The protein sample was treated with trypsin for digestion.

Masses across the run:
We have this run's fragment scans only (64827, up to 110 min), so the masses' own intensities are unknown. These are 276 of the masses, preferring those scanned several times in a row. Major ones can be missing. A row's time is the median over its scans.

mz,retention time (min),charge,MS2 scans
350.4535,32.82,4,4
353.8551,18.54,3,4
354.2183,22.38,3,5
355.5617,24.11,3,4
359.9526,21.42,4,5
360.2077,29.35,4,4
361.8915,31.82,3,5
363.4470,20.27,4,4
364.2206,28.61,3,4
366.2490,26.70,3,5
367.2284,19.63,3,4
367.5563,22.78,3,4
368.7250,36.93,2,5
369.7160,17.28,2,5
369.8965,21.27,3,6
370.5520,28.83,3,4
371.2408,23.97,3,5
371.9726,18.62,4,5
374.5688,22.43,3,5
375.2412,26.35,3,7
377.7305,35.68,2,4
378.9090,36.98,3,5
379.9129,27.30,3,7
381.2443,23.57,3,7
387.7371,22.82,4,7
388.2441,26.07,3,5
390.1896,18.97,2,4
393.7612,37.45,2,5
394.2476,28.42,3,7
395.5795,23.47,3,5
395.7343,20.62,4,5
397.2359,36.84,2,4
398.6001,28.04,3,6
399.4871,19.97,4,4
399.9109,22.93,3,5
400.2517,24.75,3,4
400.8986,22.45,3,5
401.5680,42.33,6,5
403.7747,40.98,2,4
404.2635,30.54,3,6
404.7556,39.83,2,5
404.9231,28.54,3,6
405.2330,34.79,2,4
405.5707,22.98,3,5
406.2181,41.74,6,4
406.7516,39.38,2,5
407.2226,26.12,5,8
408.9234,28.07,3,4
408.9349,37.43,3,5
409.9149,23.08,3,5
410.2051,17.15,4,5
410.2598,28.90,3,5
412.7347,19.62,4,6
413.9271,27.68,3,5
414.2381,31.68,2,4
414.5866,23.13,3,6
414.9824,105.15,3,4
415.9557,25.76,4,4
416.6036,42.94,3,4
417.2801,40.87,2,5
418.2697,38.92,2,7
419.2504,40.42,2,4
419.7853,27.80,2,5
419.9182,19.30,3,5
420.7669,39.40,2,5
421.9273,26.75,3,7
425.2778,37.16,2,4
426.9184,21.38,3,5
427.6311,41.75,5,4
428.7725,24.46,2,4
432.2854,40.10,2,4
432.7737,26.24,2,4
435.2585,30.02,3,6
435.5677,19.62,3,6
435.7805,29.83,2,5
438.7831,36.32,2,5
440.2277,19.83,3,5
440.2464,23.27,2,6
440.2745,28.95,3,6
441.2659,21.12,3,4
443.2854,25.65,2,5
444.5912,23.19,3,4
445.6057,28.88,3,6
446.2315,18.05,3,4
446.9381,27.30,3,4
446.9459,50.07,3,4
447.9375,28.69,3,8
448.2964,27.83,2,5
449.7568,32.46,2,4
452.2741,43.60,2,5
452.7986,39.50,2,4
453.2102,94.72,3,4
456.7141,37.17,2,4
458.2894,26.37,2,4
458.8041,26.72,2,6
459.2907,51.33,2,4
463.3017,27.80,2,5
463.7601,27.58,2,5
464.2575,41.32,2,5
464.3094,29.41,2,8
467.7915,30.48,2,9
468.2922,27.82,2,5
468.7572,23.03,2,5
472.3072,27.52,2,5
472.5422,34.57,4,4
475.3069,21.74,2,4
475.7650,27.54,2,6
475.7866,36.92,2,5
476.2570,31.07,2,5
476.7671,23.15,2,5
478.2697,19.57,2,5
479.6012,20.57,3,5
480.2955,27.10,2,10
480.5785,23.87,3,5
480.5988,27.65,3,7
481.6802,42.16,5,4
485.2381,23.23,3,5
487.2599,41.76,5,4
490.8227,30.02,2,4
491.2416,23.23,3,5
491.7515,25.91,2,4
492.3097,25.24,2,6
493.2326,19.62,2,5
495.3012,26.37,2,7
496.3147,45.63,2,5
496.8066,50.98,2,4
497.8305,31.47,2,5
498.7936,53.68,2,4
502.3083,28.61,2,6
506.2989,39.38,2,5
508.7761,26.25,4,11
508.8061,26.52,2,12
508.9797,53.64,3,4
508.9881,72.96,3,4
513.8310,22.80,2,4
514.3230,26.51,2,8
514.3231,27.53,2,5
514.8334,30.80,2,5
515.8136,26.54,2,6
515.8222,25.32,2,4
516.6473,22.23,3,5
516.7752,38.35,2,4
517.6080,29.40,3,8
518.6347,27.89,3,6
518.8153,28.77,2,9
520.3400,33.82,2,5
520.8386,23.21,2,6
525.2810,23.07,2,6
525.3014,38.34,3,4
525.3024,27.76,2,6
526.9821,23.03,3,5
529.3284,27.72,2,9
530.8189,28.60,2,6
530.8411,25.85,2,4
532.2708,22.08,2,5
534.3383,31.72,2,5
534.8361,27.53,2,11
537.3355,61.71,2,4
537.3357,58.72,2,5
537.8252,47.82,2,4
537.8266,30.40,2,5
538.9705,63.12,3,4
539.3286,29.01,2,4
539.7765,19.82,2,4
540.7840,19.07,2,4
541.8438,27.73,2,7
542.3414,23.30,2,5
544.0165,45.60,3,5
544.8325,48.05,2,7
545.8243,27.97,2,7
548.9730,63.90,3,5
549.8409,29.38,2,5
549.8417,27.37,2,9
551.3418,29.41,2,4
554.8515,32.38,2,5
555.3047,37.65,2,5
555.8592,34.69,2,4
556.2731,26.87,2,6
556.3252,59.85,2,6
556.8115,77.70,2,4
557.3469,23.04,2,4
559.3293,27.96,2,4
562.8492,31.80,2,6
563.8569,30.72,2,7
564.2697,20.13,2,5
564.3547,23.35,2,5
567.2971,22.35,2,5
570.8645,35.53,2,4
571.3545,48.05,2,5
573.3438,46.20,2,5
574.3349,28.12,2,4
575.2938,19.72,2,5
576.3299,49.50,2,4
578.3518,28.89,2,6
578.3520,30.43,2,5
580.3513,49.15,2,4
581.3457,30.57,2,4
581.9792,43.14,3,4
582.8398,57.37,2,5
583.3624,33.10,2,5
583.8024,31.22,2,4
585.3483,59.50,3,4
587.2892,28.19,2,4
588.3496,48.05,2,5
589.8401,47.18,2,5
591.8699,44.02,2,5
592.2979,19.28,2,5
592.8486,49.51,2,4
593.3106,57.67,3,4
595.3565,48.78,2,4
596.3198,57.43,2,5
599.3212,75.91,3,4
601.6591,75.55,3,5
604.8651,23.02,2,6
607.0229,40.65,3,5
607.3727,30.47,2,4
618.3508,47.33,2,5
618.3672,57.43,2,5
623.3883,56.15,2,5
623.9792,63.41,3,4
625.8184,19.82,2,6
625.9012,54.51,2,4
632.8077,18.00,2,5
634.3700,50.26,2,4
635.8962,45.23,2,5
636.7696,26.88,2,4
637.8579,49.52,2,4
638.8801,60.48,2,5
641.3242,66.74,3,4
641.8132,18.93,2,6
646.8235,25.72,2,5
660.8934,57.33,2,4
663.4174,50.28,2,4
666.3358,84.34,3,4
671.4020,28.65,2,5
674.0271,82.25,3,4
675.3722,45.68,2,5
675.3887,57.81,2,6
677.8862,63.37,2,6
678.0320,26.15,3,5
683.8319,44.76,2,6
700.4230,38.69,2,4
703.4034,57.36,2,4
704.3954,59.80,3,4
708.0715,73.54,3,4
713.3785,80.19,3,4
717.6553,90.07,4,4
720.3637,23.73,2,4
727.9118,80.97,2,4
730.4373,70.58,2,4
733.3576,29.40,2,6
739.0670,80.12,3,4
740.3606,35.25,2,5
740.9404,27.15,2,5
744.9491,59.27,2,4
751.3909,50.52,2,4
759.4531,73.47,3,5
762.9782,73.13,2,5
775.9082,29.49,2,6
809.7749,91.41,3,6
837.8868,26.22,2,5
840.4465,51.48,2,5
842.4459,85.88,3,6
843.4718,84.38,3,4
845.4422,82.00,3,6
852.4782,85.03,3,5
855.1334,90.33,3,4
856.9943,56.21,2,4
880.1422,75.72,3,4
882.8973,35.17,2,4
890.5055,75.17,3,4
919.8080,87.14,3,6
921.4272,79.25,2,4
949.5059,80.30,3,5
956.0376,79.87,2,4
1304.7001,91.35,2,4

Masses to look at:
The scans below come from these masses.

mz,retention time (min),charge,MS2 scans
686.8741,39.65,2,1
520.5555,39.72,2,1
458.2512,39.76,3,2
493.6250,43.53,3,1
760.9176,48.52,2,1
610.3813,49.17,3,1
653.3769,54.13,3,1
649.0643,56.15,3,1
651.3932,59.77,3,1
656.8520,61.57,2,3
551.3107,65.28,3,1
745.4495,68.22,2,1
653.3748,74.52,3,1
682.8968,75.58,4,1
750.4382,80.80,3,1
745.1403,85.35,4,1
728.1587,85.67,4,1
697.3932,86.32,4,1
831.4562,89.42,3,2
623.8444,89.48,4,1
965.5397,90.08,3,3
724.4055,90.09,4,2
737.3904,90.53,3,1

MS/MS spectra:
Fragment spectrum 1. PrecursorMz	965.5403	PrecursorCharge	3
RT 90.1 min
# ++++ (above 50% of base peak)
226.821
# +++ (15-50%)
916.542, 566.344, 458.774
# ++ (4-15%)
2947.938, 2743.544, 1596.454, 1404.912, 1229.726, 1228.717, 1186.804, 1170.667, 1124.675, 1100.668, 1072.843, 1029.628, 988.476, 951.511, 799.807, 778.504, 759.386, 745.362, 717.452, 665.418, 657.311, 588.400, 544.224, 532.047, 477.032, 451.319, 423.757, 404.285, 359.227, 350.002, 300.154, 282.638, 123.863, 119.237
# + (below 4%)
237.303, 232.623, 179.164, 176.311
Assigned peaks:
566.344,y2
916.542,b6
1229.726,b9 isotope
1100.668,b8
1228.717,b9
717.452,b4
588.400,b3
451.319,y1
665.418,y3
544.224,internal-PTTDE
1029.628,b7
778.504,y4
300.154,internal-PTT
404.285,b1
657.311,internal-PTTDEL
Top candidate: (+304.21)-VLAEQALAQPTTDELMTLVN(+0.98)K(+304.21)
Posterior probability: 99%

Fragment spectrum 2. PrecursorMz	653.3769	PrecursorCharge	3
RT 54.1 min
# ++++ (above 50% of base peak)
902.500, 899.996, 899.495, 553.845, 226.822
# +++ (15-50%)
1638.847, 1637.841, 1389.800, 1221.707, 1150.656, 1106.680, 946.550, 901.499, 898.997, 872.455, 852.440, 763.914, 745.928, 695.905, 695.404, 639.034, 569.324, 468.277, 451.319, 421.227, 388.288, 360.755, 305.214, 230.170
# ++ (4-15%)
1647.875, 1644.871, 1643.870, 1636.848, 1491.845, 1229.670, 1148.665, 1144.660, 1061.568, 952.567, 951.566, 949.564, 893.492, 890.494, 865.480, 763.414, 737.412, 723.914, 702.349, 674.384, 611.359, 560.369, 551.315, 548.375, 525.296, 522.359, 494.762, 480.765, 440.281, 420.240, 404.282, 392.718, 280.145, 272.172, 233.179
Assigned peaks:
553.845,y7++
569.324,b2
468.277,b1
451.319,y1
695.905,y10++ isotope
305.214,cleaved tag
1389.800,y10
852.440,b5
695.404,y10++
1106.680,y7
360.755,y3++
745.928,y11++
1221.707,y8
611.359,y8++
737.412,b4
440.281,a1
551.315,b2-H2O
Top candidate: (+304.21)-YTPAN(+0.98)GTVELRK(+304.21)
Posterior probability: 98%

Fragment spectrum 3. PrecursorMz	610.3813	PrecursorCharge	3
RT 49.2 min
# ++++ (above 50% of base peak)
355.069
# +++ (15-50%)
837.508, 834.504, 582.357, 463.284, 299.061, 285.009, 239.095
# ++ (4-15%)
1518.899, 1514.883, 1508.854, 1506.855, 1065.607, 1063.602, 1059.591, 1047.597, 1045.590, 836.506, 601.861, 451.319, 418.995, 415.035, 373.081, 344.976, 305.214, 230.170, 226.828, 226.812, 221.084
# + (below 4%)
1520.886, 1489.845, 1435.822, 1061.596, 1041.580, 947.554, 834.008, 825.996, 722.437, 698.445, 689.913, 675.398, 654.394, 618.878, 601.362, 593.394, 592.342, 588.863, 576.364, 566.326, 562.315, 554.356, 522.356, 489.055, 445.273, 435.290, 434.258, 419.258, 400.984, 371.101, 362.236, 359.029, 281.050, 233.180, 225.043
Assigned peaks:
463.284,a2
451.319,y1
305.214,cleaved tag
434.258,b1
675.398,b4
593.394,y3
722.437,y4
654.394,b7++
522.356,y2
698.445,y8++
618.878,b6++
562.315,b3
576.364,y3-NH3
554.356,b5++
689.913,b8++
Top candidate: (+304.21)-EGALK(+304.21)EAAK(+304.21)
Posterior probability: 90%

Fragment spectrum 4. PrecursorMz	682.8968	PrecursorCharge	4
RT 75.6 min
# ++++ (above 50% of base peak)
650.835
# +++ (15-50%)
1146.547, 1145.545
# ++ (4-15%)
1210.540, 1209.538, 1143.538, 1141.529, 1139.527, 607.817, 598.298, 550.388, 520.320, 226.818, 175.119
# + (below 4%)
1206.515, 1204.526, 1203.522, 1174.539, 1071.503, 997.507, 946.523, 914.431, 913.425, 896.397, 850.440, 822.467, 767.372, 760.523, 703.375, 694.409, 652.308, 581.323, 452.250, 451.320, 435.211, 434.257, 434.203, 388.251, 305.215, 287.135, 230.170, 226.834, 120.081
Assigned peaks:
550.388,y2
581.323,b2
822.467,b4
120.081,F immonium
451.320,y1
694.409,b3
760.523,y4
305.215,cleaved tag
434.257,b1
Top candidate: (+304.21)-EFLQLDQDQK(+304.21)DPIVK(+304.21)
Posterior probability: 90%

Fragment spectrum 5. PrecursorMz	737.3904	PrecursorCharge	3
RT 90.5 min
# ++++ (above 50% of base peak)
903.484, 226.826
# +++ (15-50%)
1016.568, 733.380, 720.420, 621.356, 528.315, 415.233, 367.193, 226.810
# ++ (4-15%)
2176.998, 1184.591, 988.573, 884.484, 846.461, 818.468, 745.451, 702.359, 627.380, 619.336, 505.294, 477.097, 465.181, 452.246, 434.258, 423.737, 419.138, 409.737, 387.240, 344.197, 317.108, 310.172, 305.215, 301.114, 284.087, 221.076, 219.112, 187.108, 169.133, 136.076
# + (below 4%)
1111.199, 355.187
Assigned peaks: no assignments
Top candidate: unassigned

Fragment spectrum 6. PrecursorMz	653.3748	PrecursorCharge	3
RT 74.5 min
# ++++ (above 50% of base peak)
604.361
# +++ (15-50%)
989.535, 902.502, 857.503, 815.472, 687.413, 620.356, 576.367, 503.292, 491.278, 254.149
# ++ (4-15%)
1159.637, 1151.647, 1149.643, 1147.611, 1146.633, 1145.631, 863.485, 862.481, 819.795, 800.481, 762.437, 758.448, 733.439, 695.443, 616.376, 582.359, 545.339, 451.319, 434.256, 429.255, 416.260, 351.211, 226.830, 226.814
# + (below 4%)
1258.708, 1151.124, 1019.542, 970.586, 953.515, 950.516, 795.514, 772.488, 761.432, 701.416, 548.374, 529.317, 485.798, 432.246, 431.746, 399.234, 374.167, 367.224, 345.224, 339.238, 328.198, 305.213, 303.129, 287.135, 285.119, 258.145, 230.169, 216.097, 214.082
Assigned peaks:
620.356,b3
451.319,y1
582.359,y2
733.439,b4
695.443,y3
862.481,b5
305.213,cleaved tag
Top candidate: (+304.21)-SLDIESSQVLMK(+304.21)
Posterior probability: 90%

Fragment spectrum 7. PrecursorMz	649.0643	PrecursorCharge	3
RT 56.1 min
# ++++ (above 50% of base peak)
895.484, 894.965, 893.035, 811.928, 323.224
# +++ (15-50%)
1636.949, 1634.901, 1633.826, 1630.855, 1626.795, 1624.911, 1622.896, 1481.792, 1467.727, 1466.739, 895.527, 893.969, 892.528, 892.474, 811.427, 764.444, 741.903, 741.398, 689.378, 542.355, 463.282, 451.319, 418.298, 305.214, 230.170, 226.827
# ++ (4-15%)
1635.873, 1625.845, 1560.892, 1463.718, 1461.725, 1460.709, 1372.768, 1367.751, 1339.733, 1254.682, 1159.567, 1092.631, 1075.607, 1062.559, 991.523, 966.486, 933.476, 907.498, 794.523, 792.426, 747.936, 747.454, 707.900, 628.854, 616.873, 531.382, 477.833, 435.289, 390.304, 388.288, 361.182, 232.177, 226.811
Assigned peaks:
418.298,b1
764.444,y8++
451.319,y1
305.214,cleaved tag
542.355,y4++
531.382,b2
747.936,b8++
390.304,a1
477.833,y3++
1062.559,b7
707.900,y7++
991.523,b6
747.454,b4
Top candidate: (+304.21)-ILSEDEAK(+304.21)K(+304.21)
Posterior probability: 90%

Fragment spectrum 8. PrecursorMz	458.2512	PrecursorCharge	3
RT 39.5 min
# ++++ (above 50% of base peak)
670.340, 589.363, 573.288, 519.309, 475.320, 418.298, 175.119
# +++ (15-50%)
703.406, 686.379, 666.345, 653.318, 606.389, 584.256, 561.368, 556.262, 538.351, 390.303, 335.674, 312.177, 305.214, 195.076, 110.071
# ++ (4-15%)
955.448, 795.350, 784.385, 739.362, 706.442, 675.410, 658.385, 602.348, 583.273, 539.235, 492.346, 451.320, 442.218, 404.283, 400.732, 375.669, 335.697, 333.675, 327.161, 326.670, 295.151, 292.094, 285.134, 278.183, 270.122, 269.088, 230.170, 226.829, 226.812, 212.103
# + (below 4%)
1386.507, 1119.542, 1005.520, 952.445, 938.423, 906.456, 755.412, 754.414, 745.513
Assigned peaks:
589.363,b3
670.340,y5
418.298,b1
573.288,y4
475.320,b2
175.119,y1
703.406,b4
305.214,cleaved tag
556.262,y4-NH3
110.071,H immonium
312.177,y2
335.674,y5++
390.303,a1
561.368,a3
686.379,b4-NH3
653.318,y5-NH3
212.103,internal-NP
675.410,a4
327.161,y5-NH3++
295.151,y2-NH3
442.218,y3-NH3
285.134,internal-FH
955.448,y8
784.385,y6
938.423,y8-NH3
Top candidate: (+304.21)-LGNNPNFHR
Posterior probability: 99%

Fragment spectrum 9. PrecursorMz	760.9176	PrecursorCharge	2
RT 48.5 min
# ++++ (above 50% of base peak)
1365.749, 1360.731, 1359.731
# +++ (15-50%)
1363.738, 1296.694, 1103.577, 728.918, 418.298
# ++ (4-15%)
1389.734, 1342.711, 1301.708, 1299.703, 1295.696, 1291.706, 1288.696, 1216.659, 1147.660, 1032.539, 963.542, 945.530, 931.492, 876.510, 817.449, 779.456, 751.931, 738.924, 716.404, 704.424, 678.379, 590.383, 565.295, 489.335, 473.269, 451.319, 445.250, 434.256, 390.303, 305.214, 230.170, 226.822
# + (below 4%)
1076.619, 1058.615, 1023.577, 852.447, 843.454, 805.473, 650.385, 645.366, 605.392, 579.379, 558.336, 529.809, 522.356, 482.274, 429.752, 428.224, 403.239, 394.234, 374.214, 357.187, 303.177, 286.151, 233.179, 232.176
Assigned peaks:
728.918,p-CH4SO++
305.214,cleaved tag
565.295,b2
434.256,b1
678.379,b3
779.456,y5-CH4SO
451.319,y1
843.454,y5
522.356,y2
650.385,a3
1023.577,y7-CH4SO
605.392,y3-CH4SO
852.447,b5
Top candidate: (+304.21)-EMISSM(+15.99)AK(+304.21)
Posterior probability: 90%
Probably co-isolated: (+304.21)-IATNTASIAAQR, 2+, precursor 760.94. Ions: y2 303.177, y3 374.214, y4 445.250, b2 489.335, y5 558.336, b3 590.383, y6 645.366, b4 704.424, y7 716.404, b5 805.473, y8 817.449, b6 876.510, y9 931.492, b7 963.542, y10 1032.539, b8 1076.619, y11 1103.577, b9 1147.660

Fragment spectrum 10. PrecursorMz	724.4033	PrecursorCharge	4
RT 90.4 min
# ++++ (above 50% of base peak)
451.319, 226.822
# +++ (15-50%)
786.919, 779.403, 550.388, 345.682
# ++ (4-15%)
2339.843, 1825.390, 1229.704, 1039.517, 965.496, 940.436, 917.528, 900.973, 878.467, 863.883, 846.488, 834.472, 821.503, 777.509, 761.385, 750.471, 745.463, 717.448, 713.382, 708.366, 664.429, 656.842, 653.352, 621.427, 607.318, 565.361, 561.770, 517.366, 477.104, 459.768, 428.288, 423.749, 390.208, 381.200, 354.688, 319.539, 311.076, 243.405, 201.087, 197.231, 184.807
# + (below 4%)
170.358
Assigned peaks:
451.319,y1
917.528,b6
565.361,y2
1229.704,b9
664.429,y3
717.448,b4
777.509,y4
517.366,b2
846.488,b5
Top candidate: (+304.21)-VLAEQ(+0.98)ALAQPTTDELMTLVNK(+304.21)
Posterior probability: 90%

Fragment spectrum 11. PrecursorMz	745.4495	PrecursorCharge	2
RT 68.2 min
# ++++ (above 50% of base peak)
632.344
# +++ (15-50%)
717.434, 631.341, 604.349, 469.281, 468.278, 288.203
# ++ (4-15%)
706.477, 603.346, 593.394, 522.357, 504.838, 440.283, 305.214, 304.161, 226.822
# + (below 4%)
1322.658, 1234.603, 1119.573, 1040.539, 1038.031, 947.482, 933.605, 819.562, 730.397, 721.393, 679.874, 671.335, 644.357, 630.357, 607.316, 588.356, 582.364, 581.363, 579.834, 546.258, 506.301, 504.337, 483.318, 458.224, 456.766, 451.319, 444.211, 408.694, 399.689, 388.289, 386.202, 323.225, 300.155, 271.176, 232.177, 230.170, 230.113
Assigned peaks:
593.394,y3
706.477,y4
305.214,cleaved tag
522.357,y2
451.319,y1
444.211,b5
933.605,y6
819.562,y5
300.155,b3
671.335,b7
Top candidate: LADSGLNIIAAK(+304.21)
Posterior probability: 90%

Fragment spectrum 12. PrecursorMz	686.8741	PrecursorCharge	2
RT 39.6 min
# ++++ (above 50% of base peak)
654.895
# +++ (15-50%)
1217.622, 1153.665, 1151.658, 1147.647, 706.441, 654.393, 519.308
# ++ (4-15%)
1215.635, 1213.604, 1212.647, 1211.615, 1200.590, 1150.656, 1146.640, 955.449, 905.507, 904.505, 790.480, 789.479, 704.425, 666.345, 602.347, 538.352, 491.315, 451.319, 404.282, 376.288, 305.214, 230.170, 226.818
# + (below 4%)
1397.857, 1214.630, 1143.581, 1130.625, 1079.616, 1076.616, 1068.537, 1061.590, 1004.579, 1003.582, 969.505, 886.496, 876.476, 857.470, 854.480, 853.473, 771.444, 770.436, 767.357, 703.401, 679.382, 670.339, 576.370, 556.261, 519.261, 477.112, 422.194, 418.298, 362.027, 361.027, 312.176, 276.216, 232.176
The same neutral mass as scan 8, in a different charge state and at about the same time. Shared peaks include scan 8's b1, b4, y2, y5 and y8.
Assigned peaks:
305.214,cleaved tag
955.449,y8
670.339,y5
418.298,b1
767.357,y6-NH3
703.401,b4
312.176,y2
556.261,y4-NH3
Top candidate: (+304.21)-LGNNPNFHR
Posterior probability: 90%

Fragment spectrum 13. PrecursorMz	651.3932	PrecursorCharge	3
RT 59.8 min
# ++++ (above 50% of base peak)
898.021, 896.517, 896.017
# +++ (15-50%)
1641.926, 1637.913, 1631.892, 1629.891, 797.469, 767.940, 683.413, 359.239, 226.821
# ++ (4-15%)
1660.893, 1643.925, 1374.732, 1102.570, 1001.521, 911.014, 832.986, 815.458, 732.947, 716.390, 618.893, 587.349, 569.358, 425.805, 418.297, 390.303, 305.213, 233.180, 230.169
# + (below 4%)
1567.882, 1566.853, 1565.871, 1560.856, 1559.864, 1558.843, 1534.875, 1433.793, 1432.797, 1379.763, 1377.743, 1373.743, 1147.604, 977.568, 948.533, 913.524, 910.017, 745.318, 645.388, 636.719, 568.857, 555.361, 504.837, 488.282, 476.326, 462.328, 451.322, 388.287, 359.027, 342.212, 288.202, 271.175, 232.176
Assigned peaks:
683.413,b7++
797.469,b9++
767.940,y11++
359.239,y3
418.297,b1
569.358,b5++
587.349,y5
1102.570,y10
832.986,b10++
732.947,b8++
1001.521,y9
815.458,y7
618.893,b6++
305.213,cleaved tag
425.805,b2++
390.303,a1
716.390,y6
645.388,p-H2O+++
504.837,b4++
271.175,y2-NH3
1534.875,y11
342.212,y3-NH3
476.326,b3++
488.282,y4
288.202,y2
Top candidate: (+304.21)-IK(+304.21)TGEVEVEAIR
Posterior probability: 99%

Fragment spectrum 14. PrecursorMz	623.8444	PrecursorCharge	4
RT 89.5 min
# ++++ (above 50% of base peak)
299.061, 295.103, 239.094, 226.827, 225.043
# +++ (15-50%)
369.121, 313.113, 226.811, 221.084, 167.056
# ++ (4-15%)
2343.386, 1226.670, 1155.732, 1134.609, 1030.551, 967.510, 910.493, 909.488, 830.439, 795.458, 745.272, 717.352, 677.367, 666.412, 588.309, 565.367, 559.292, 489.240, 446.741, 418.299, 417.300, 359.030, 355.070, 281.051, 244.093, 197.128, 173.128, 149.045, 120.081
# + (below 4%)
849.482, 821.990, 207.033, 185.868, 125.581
Assigned peaks:
418.299,b1
588.309,y5
717.352,y6
565.367,b2
1030.551,y9
830.439,y7
967.510,b6
1226.670,y11
666.412,b3
910.493,b5
795.458,b4
489.240,y4
120.081,F immonium
Top candidate: (+304.21)-IFTEDGVSIPVTVIEVEANR
Posterior probability: 99%

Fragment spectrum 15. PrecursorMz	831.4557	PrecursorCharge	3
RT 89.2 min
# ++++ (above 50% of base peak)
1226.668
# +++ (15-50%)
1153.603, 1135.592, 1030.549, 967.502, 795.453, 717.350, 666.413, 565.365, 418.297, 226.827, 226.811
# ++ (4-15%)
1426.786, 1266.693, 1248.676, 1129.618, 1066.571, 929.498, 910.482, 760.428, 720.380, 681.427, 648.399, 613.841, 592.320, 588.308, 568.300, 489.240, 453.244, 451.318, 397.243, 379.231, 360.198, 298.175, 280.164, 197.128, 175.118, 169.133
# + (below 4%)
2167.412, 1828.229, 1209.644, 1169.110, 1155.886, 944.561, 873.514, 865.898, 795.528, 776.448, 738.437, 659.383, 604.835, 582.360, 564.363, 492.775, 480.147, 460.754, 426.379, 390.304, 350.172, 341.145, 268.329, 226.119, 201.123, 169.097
Same neutral mass as scan 14, in a different charge state and at about the same time. Shared peaks include scan 14's b4, b5, b6, y4, y5, y6, y9 and y11.
Assigned peaks:
1226.668,y11
967.502,b6
1030.549,y9
795.453,b4
1135.592,b8-H2O
418.297,b1
666.413,b3
565.365,b2
717.350,y6
1153.603,b8
929.498,y8
1066.571,b7
588.308,y5
280.164,internal-SIP-H2O
910.482,b5
1129.618,y10
298.175,internal-SIP
360.198,y3
648.399,b3-H2O
1266.693,b9
169.133,internal-PV-CO
613.841,y11++
1248.676,b9-H2O
397.243,internal-VSIP
1426.786,y13
489.240,y4
197.128,internal-PV
175.118,y1
604.835,y11-H2O++
201.123,internal-SI
1209.644,y11-NH3
390.304,a1
350.172,y6-H2O++
Top candidate: (+304.21)-IFTEDGVSIPVTVIEVEANR
Posterior probability: 99%

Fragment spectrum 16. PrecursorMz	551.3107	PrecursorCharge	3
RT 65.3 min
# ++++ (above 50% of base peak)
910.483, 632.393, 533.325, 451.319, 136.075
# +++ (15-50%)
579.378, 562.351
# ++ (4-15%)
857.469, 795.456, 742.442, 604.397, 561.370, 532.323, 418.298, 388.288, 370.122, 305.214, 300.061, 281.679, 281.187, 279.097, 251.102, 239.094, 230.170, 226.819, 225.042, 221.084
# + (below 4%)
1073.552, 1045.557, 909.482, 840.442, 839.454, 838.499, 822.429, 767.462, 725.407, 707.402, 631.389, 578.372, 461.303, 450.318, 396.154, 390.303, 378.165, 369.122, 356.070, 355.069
Assigned peaks:
136.075,Y immonium
533.325,b2
451.319,y1
632.393,b3
910.483,b5
579.378,y2
562.351,y2-NH3
279.097,internal-YD
251.102,internal-YD-CO
418.298,b1
742.442,y3
305.214,cleaved tag
604.397,a3
281.679,y2-NH3++
795.456,b4
857.469,y4
561.370,y2-H2O
767.462,a4
390.303,a1
840.442,y4-NH3
1073.552,b6
839.454,y4-H2O
378.165,internal-DVY
1045.557,a6
Top candidate: (+304.21)-LDVYDYQK(+304.21)
Posterior probability: 99%

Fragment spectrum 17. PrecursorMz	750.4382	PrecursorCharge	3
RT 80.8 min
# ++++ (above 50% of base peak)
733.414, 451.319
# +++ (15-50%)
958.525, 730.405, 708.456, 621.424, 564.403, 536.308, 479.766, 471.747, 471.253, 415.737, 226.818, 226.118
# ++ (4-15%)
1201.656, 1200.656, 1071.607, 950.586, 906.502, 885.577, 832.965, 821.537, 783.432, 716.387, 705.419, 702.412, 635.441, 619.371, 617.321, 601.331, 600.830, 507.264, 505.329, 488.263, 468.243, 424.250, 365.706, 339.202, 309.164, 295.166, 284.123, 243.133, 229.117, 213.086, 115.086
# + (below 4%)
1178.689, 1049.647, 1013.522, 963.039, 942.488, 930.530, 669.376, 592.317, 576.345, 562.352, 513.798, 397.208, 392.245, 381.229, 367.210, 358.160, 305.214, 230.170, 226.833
Assigned peaks:
733.414,b5
451.319,y1
621.424,y3
226.118,internal-PQ
708.456,y4
958.525,b7
564.403,y2
468.243,internal-PQIE
821.537,y5
950.586,y6
619.371,b4
1071.607,b8
339.202,internal-PQI
229.117,internal-EV
716.387,b5-NH3
705.419,a5
243.133,internal-IE
1201.656,b9 isotope
1200.656,b9
505.329,b2
358.160,internal-EVE
305.214,cleaved tag
1178.689,y8
562.352,b3
1049.647,y7
930.530,a7
392.245,b1
Top candidate: (+304.21)-SLGGNPQIEVELSGLK(+304.21)
Posterior probability: 99%

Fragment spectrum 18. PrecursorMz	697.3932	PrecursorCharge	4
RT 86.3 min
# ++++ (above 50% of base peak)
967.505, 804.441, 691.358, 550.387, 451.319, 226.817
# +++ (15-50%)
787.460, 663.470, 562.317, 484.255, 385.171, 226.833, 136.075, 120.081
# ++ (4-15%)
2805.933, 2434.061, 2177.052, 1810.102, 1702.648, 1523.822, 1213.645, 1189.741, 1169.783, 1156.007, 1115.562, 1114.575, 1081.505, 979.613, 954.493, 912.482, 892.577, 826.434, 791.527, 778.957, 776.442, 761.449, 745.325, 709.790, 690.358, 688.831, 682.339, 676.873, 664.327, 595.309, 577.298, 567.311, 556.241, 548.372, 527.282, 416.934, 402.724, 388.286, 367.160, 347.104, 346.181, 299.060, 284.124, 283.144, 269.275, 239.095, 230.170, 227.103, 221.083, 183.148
Assigned peaks:
804.441,b5
451.319,y1
691.358,b4
550.387,y2
967.505,b6
136.075,Y immonium
663.470,y3
120.081,F immonium
385.171,internal-PEGT
562.317,b3
787.460,y12++
1114.575,b7
1189.741,y8
527.282,internal-PLSTQ
892.577,y5
284.124,internal-PEG
227.103,internal-PE
979.613,y6
776.442,a5
1213.645,b8
791.527,y4
595.309,internal-PEGTPL
Top candidate: (+304.21)-AADEIYFVPEGTPLSTQLVK(+304.21)
Posterior probability: 99%

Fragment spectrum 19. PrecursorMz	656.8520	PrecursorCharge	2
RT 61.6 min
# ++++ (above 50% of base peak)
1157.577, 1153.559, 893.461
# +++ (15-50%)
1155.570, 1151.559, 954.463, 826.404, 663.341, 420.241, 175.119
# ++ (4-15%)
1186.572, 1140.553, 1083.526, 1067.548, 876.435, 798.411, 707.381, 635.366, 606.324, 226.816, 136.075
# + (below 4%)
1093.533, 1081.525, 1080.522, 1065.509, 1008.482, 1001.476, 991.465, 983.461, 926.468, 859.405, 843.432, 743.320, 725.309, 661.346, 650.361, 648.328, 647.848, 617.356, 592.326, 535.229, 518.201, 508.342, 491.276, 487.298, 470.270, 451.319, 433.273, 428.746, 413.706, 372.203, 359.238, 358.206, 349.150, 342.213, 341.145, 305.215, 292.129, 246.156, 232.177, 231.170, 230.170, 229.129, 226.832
Assigned peaks:
893.461,y7
663.341,b3
420.241,b1
954.463,b5
175.119,y1
826.404,b4
136.075,Y immonium
707.381,y6
606.324,b2
1067.548,b6
876.435,y7-NH3
798.411,a4
342.213,y3-NH3
229.129,y2-NH3
359.238,y3
305.215,cleaved tag
246.156,y2
349.150,internal-GYQ
926.468,a5
487.298,y4
292.129,internal-YQ
535.229,internal-WGYQ
470.270,y4-NH3
647.848,p-H2O++
650.361,y5
Top candidate: (+304.21)-DWGYQLAR
Posterior probability: 99%

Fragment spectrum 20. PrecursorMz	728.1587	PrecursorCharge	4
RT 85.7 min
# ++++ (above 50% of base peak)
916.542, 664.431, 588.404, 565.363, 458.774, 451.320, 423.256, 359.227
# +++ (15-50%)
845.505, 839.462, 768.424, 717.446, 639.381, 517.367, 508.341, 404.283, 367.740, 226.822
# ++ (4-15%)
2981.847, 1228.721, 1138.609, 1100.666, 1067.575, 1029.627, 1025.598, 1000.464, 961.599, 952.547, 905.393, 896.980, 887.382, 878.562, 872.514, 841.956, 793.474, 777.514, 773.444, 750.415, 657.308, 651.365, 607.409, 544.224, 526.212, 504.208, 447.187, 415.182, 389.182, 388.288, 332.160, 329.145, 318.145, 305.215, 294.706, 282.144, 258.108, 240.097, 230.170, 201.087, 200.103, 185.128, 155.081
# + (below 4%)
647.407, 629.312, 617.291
Relative to scan 1, the neutral mass is about 15.01 Da heavier. The peaks in common include that scan's b1, b3, b4, b6, b7, b8, b9 and y1.
Assigned peaks:
565.363,y2
588.404,b3
664.431,y3
451.320,y1
916.542,b6
717.446,b4
517.367,b2
845.505,b5
404.283,b1
415.182,internal-PTTD
777.514,y4
544.224,internal-PTTDE
878.562,y5
305.215,cleaved tag
1029.627,b7
258.108,internal-EQ
657.308,internal-PTTDEL
1100.666,b8
201.087,internal-AE
240.097,internal-EQ-H2O
1228.721,b9
329.145,internal-AEQ
185.128,internal-LA
961.599,y6-CH4SO
200.103,internal-QA
1025.598,y6
647.407,y3-NH3
Top candidate: (+304.21)-VLAEQALAQPTTDELM(+15.99)TLVNK(+304.21)
Posterior probability: 99%

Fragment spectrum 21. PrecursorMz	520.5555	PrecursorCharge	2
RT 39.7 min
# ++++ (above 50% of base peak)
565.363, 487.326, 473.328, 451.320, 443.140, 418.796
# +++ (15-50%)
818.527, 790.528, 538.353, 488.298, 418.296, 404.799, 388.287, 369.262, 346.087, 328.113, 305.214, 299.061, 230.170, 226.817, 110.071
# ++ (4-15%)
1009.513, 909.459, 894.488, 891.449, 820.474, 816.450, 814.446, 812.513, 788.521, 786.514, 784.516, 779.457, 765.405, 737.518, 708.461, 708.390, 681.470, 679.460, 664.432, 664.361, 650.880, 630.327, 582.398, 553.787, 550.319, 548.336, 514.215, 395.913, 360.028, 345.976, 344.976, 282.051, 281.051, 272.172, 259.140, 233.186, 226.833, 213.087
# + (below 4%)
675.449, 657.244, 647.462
Assigned peaks: no assignments
Top candidate: no confident match

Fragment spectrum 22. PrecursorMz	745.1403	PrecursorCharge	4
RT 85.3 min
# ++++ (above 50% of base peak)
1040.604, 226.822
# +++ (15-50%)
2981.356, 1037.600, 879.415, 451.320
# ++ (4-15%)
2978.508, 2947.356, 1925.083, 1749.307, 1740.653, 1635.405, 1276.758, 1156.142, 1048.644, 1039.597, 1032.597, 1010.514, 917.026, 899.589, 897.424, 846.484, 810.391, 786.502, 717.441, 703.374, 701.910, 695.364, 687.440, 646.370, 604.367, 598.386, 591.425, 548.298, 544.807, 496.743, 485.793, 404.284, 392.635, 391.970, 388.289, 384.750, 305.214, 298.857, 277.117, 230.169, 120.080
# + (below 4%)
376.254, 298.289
Assigned peaks:
451.320,y1
879.415,b6-H2O
120.080,F immonium
548.298,b3
897.424,b6
598.386,y2
1010.514,b7
305.214,cleaved tag
695.364,b4
810.391,b5
701.910,y6++
376.254,b1
Top candidate: (+304.21)-AGDFDSLFEASMK(+304.21)EQDFK(+304.21)
Posterior probability: 99%

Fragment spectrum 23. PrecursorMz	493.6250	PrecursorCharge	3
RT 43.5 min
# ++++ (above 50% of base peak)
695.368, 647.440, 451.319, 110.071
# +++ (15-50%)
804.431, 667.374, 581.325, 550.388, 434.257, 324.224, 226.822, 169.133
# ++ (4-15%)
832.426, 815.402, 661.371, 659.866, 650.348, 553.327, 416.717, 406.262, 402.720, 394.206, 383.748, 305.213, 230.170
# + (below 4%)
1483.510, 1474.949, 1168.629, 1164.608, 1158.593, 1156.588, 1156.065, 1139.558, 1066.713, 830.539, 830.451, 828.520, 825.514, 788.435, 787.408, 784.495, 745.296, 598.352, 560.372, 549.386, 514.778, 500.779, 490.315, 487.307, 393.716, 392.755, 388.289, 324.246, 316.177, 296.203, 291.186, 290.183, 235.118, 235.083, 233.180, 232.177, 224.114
Assigned peaks:
695.368,b3
451.319,y1
647.440,y3
110.071,H immonium
550.388,y2
581.325,b2
434.257,b1
667.374,a3
324.224,y3++
804.431,a4
832.426,b4
416.717,b4++
305.213,cleaved tag
815.402,b4-NH3
553.327,a2
406.262,a1
392.755,y4++
235.118,internal-HP
514.778,b6++
784.495,y4
Top candidate: (+304.21)-EFNHPVK(+304.21)
Posterior probability: 99%

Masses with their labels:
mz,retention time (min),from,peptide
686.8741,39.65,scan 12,(+304.21)-LGNNPNFHR
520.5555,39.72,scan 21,no label
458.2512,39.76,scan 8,(+304.21)-LGNNPNFHR
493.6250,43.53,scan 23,(+304.21)-EFNHPVK(+304.21)
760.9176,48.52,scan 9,(+304.21)-EMISSM(+15.99)AK(+304.21)
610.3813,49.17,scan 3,(+304.21)-EGALK(+304.21)EAAK(+304.21)
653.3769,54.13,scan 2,(+304.21)-YTPAN(+0.98)GTVELRK(+304.21)
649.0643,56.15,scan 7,(+304.21)-ILSEDEAK(+304.21)K(+304.21)
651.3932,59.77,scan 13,(+304.21)-IK(+304.21)TGEVEVEAIR
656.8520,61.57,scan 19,(+304.21)-DWGYQLAR
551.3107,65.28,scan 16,(+304.21)-LDVYDYQK(+304.21)
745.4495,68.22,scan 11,LADSGLNIIAAK(+304.21)
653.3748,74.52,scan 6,(+304.21)-SLDIESSQVLMK(+304.21)
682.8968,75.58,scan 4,(+304.21)-EFLQLDQDQK(+304.21)DPIVK(+304.21)
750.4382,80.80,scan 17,(+304.21)-SLGGNPQIEVELSGLK(+304.21)
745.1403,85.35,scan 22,(+304.21)-AGDFDSLFEASMK(+304.21)EQDFK(+304.21)
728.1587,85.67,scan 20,(+304.21)-VLAEQALAQPTTDELM(+15.99)TLVNK(+304.21)
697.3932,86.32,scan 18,(+304.21)-AADEIYFVPEGTPLSTQLVK(+304.21)
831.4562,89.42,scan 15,(+304.21)-IFTEDGVSIPVTVIEVEANR
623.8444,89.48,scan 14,(+304.21)-IFTEDGVSIPVTVIEVEANR
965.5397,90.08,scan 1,(+304.21)-VLAEQALAQPTTDELMTLVN(+0.98)K(+304.21)
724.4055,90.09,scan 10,(+304.21)-VLAEQ(+0.98)ALAQPTTDELMTLVNK(+304.21)
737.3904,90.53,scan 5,no label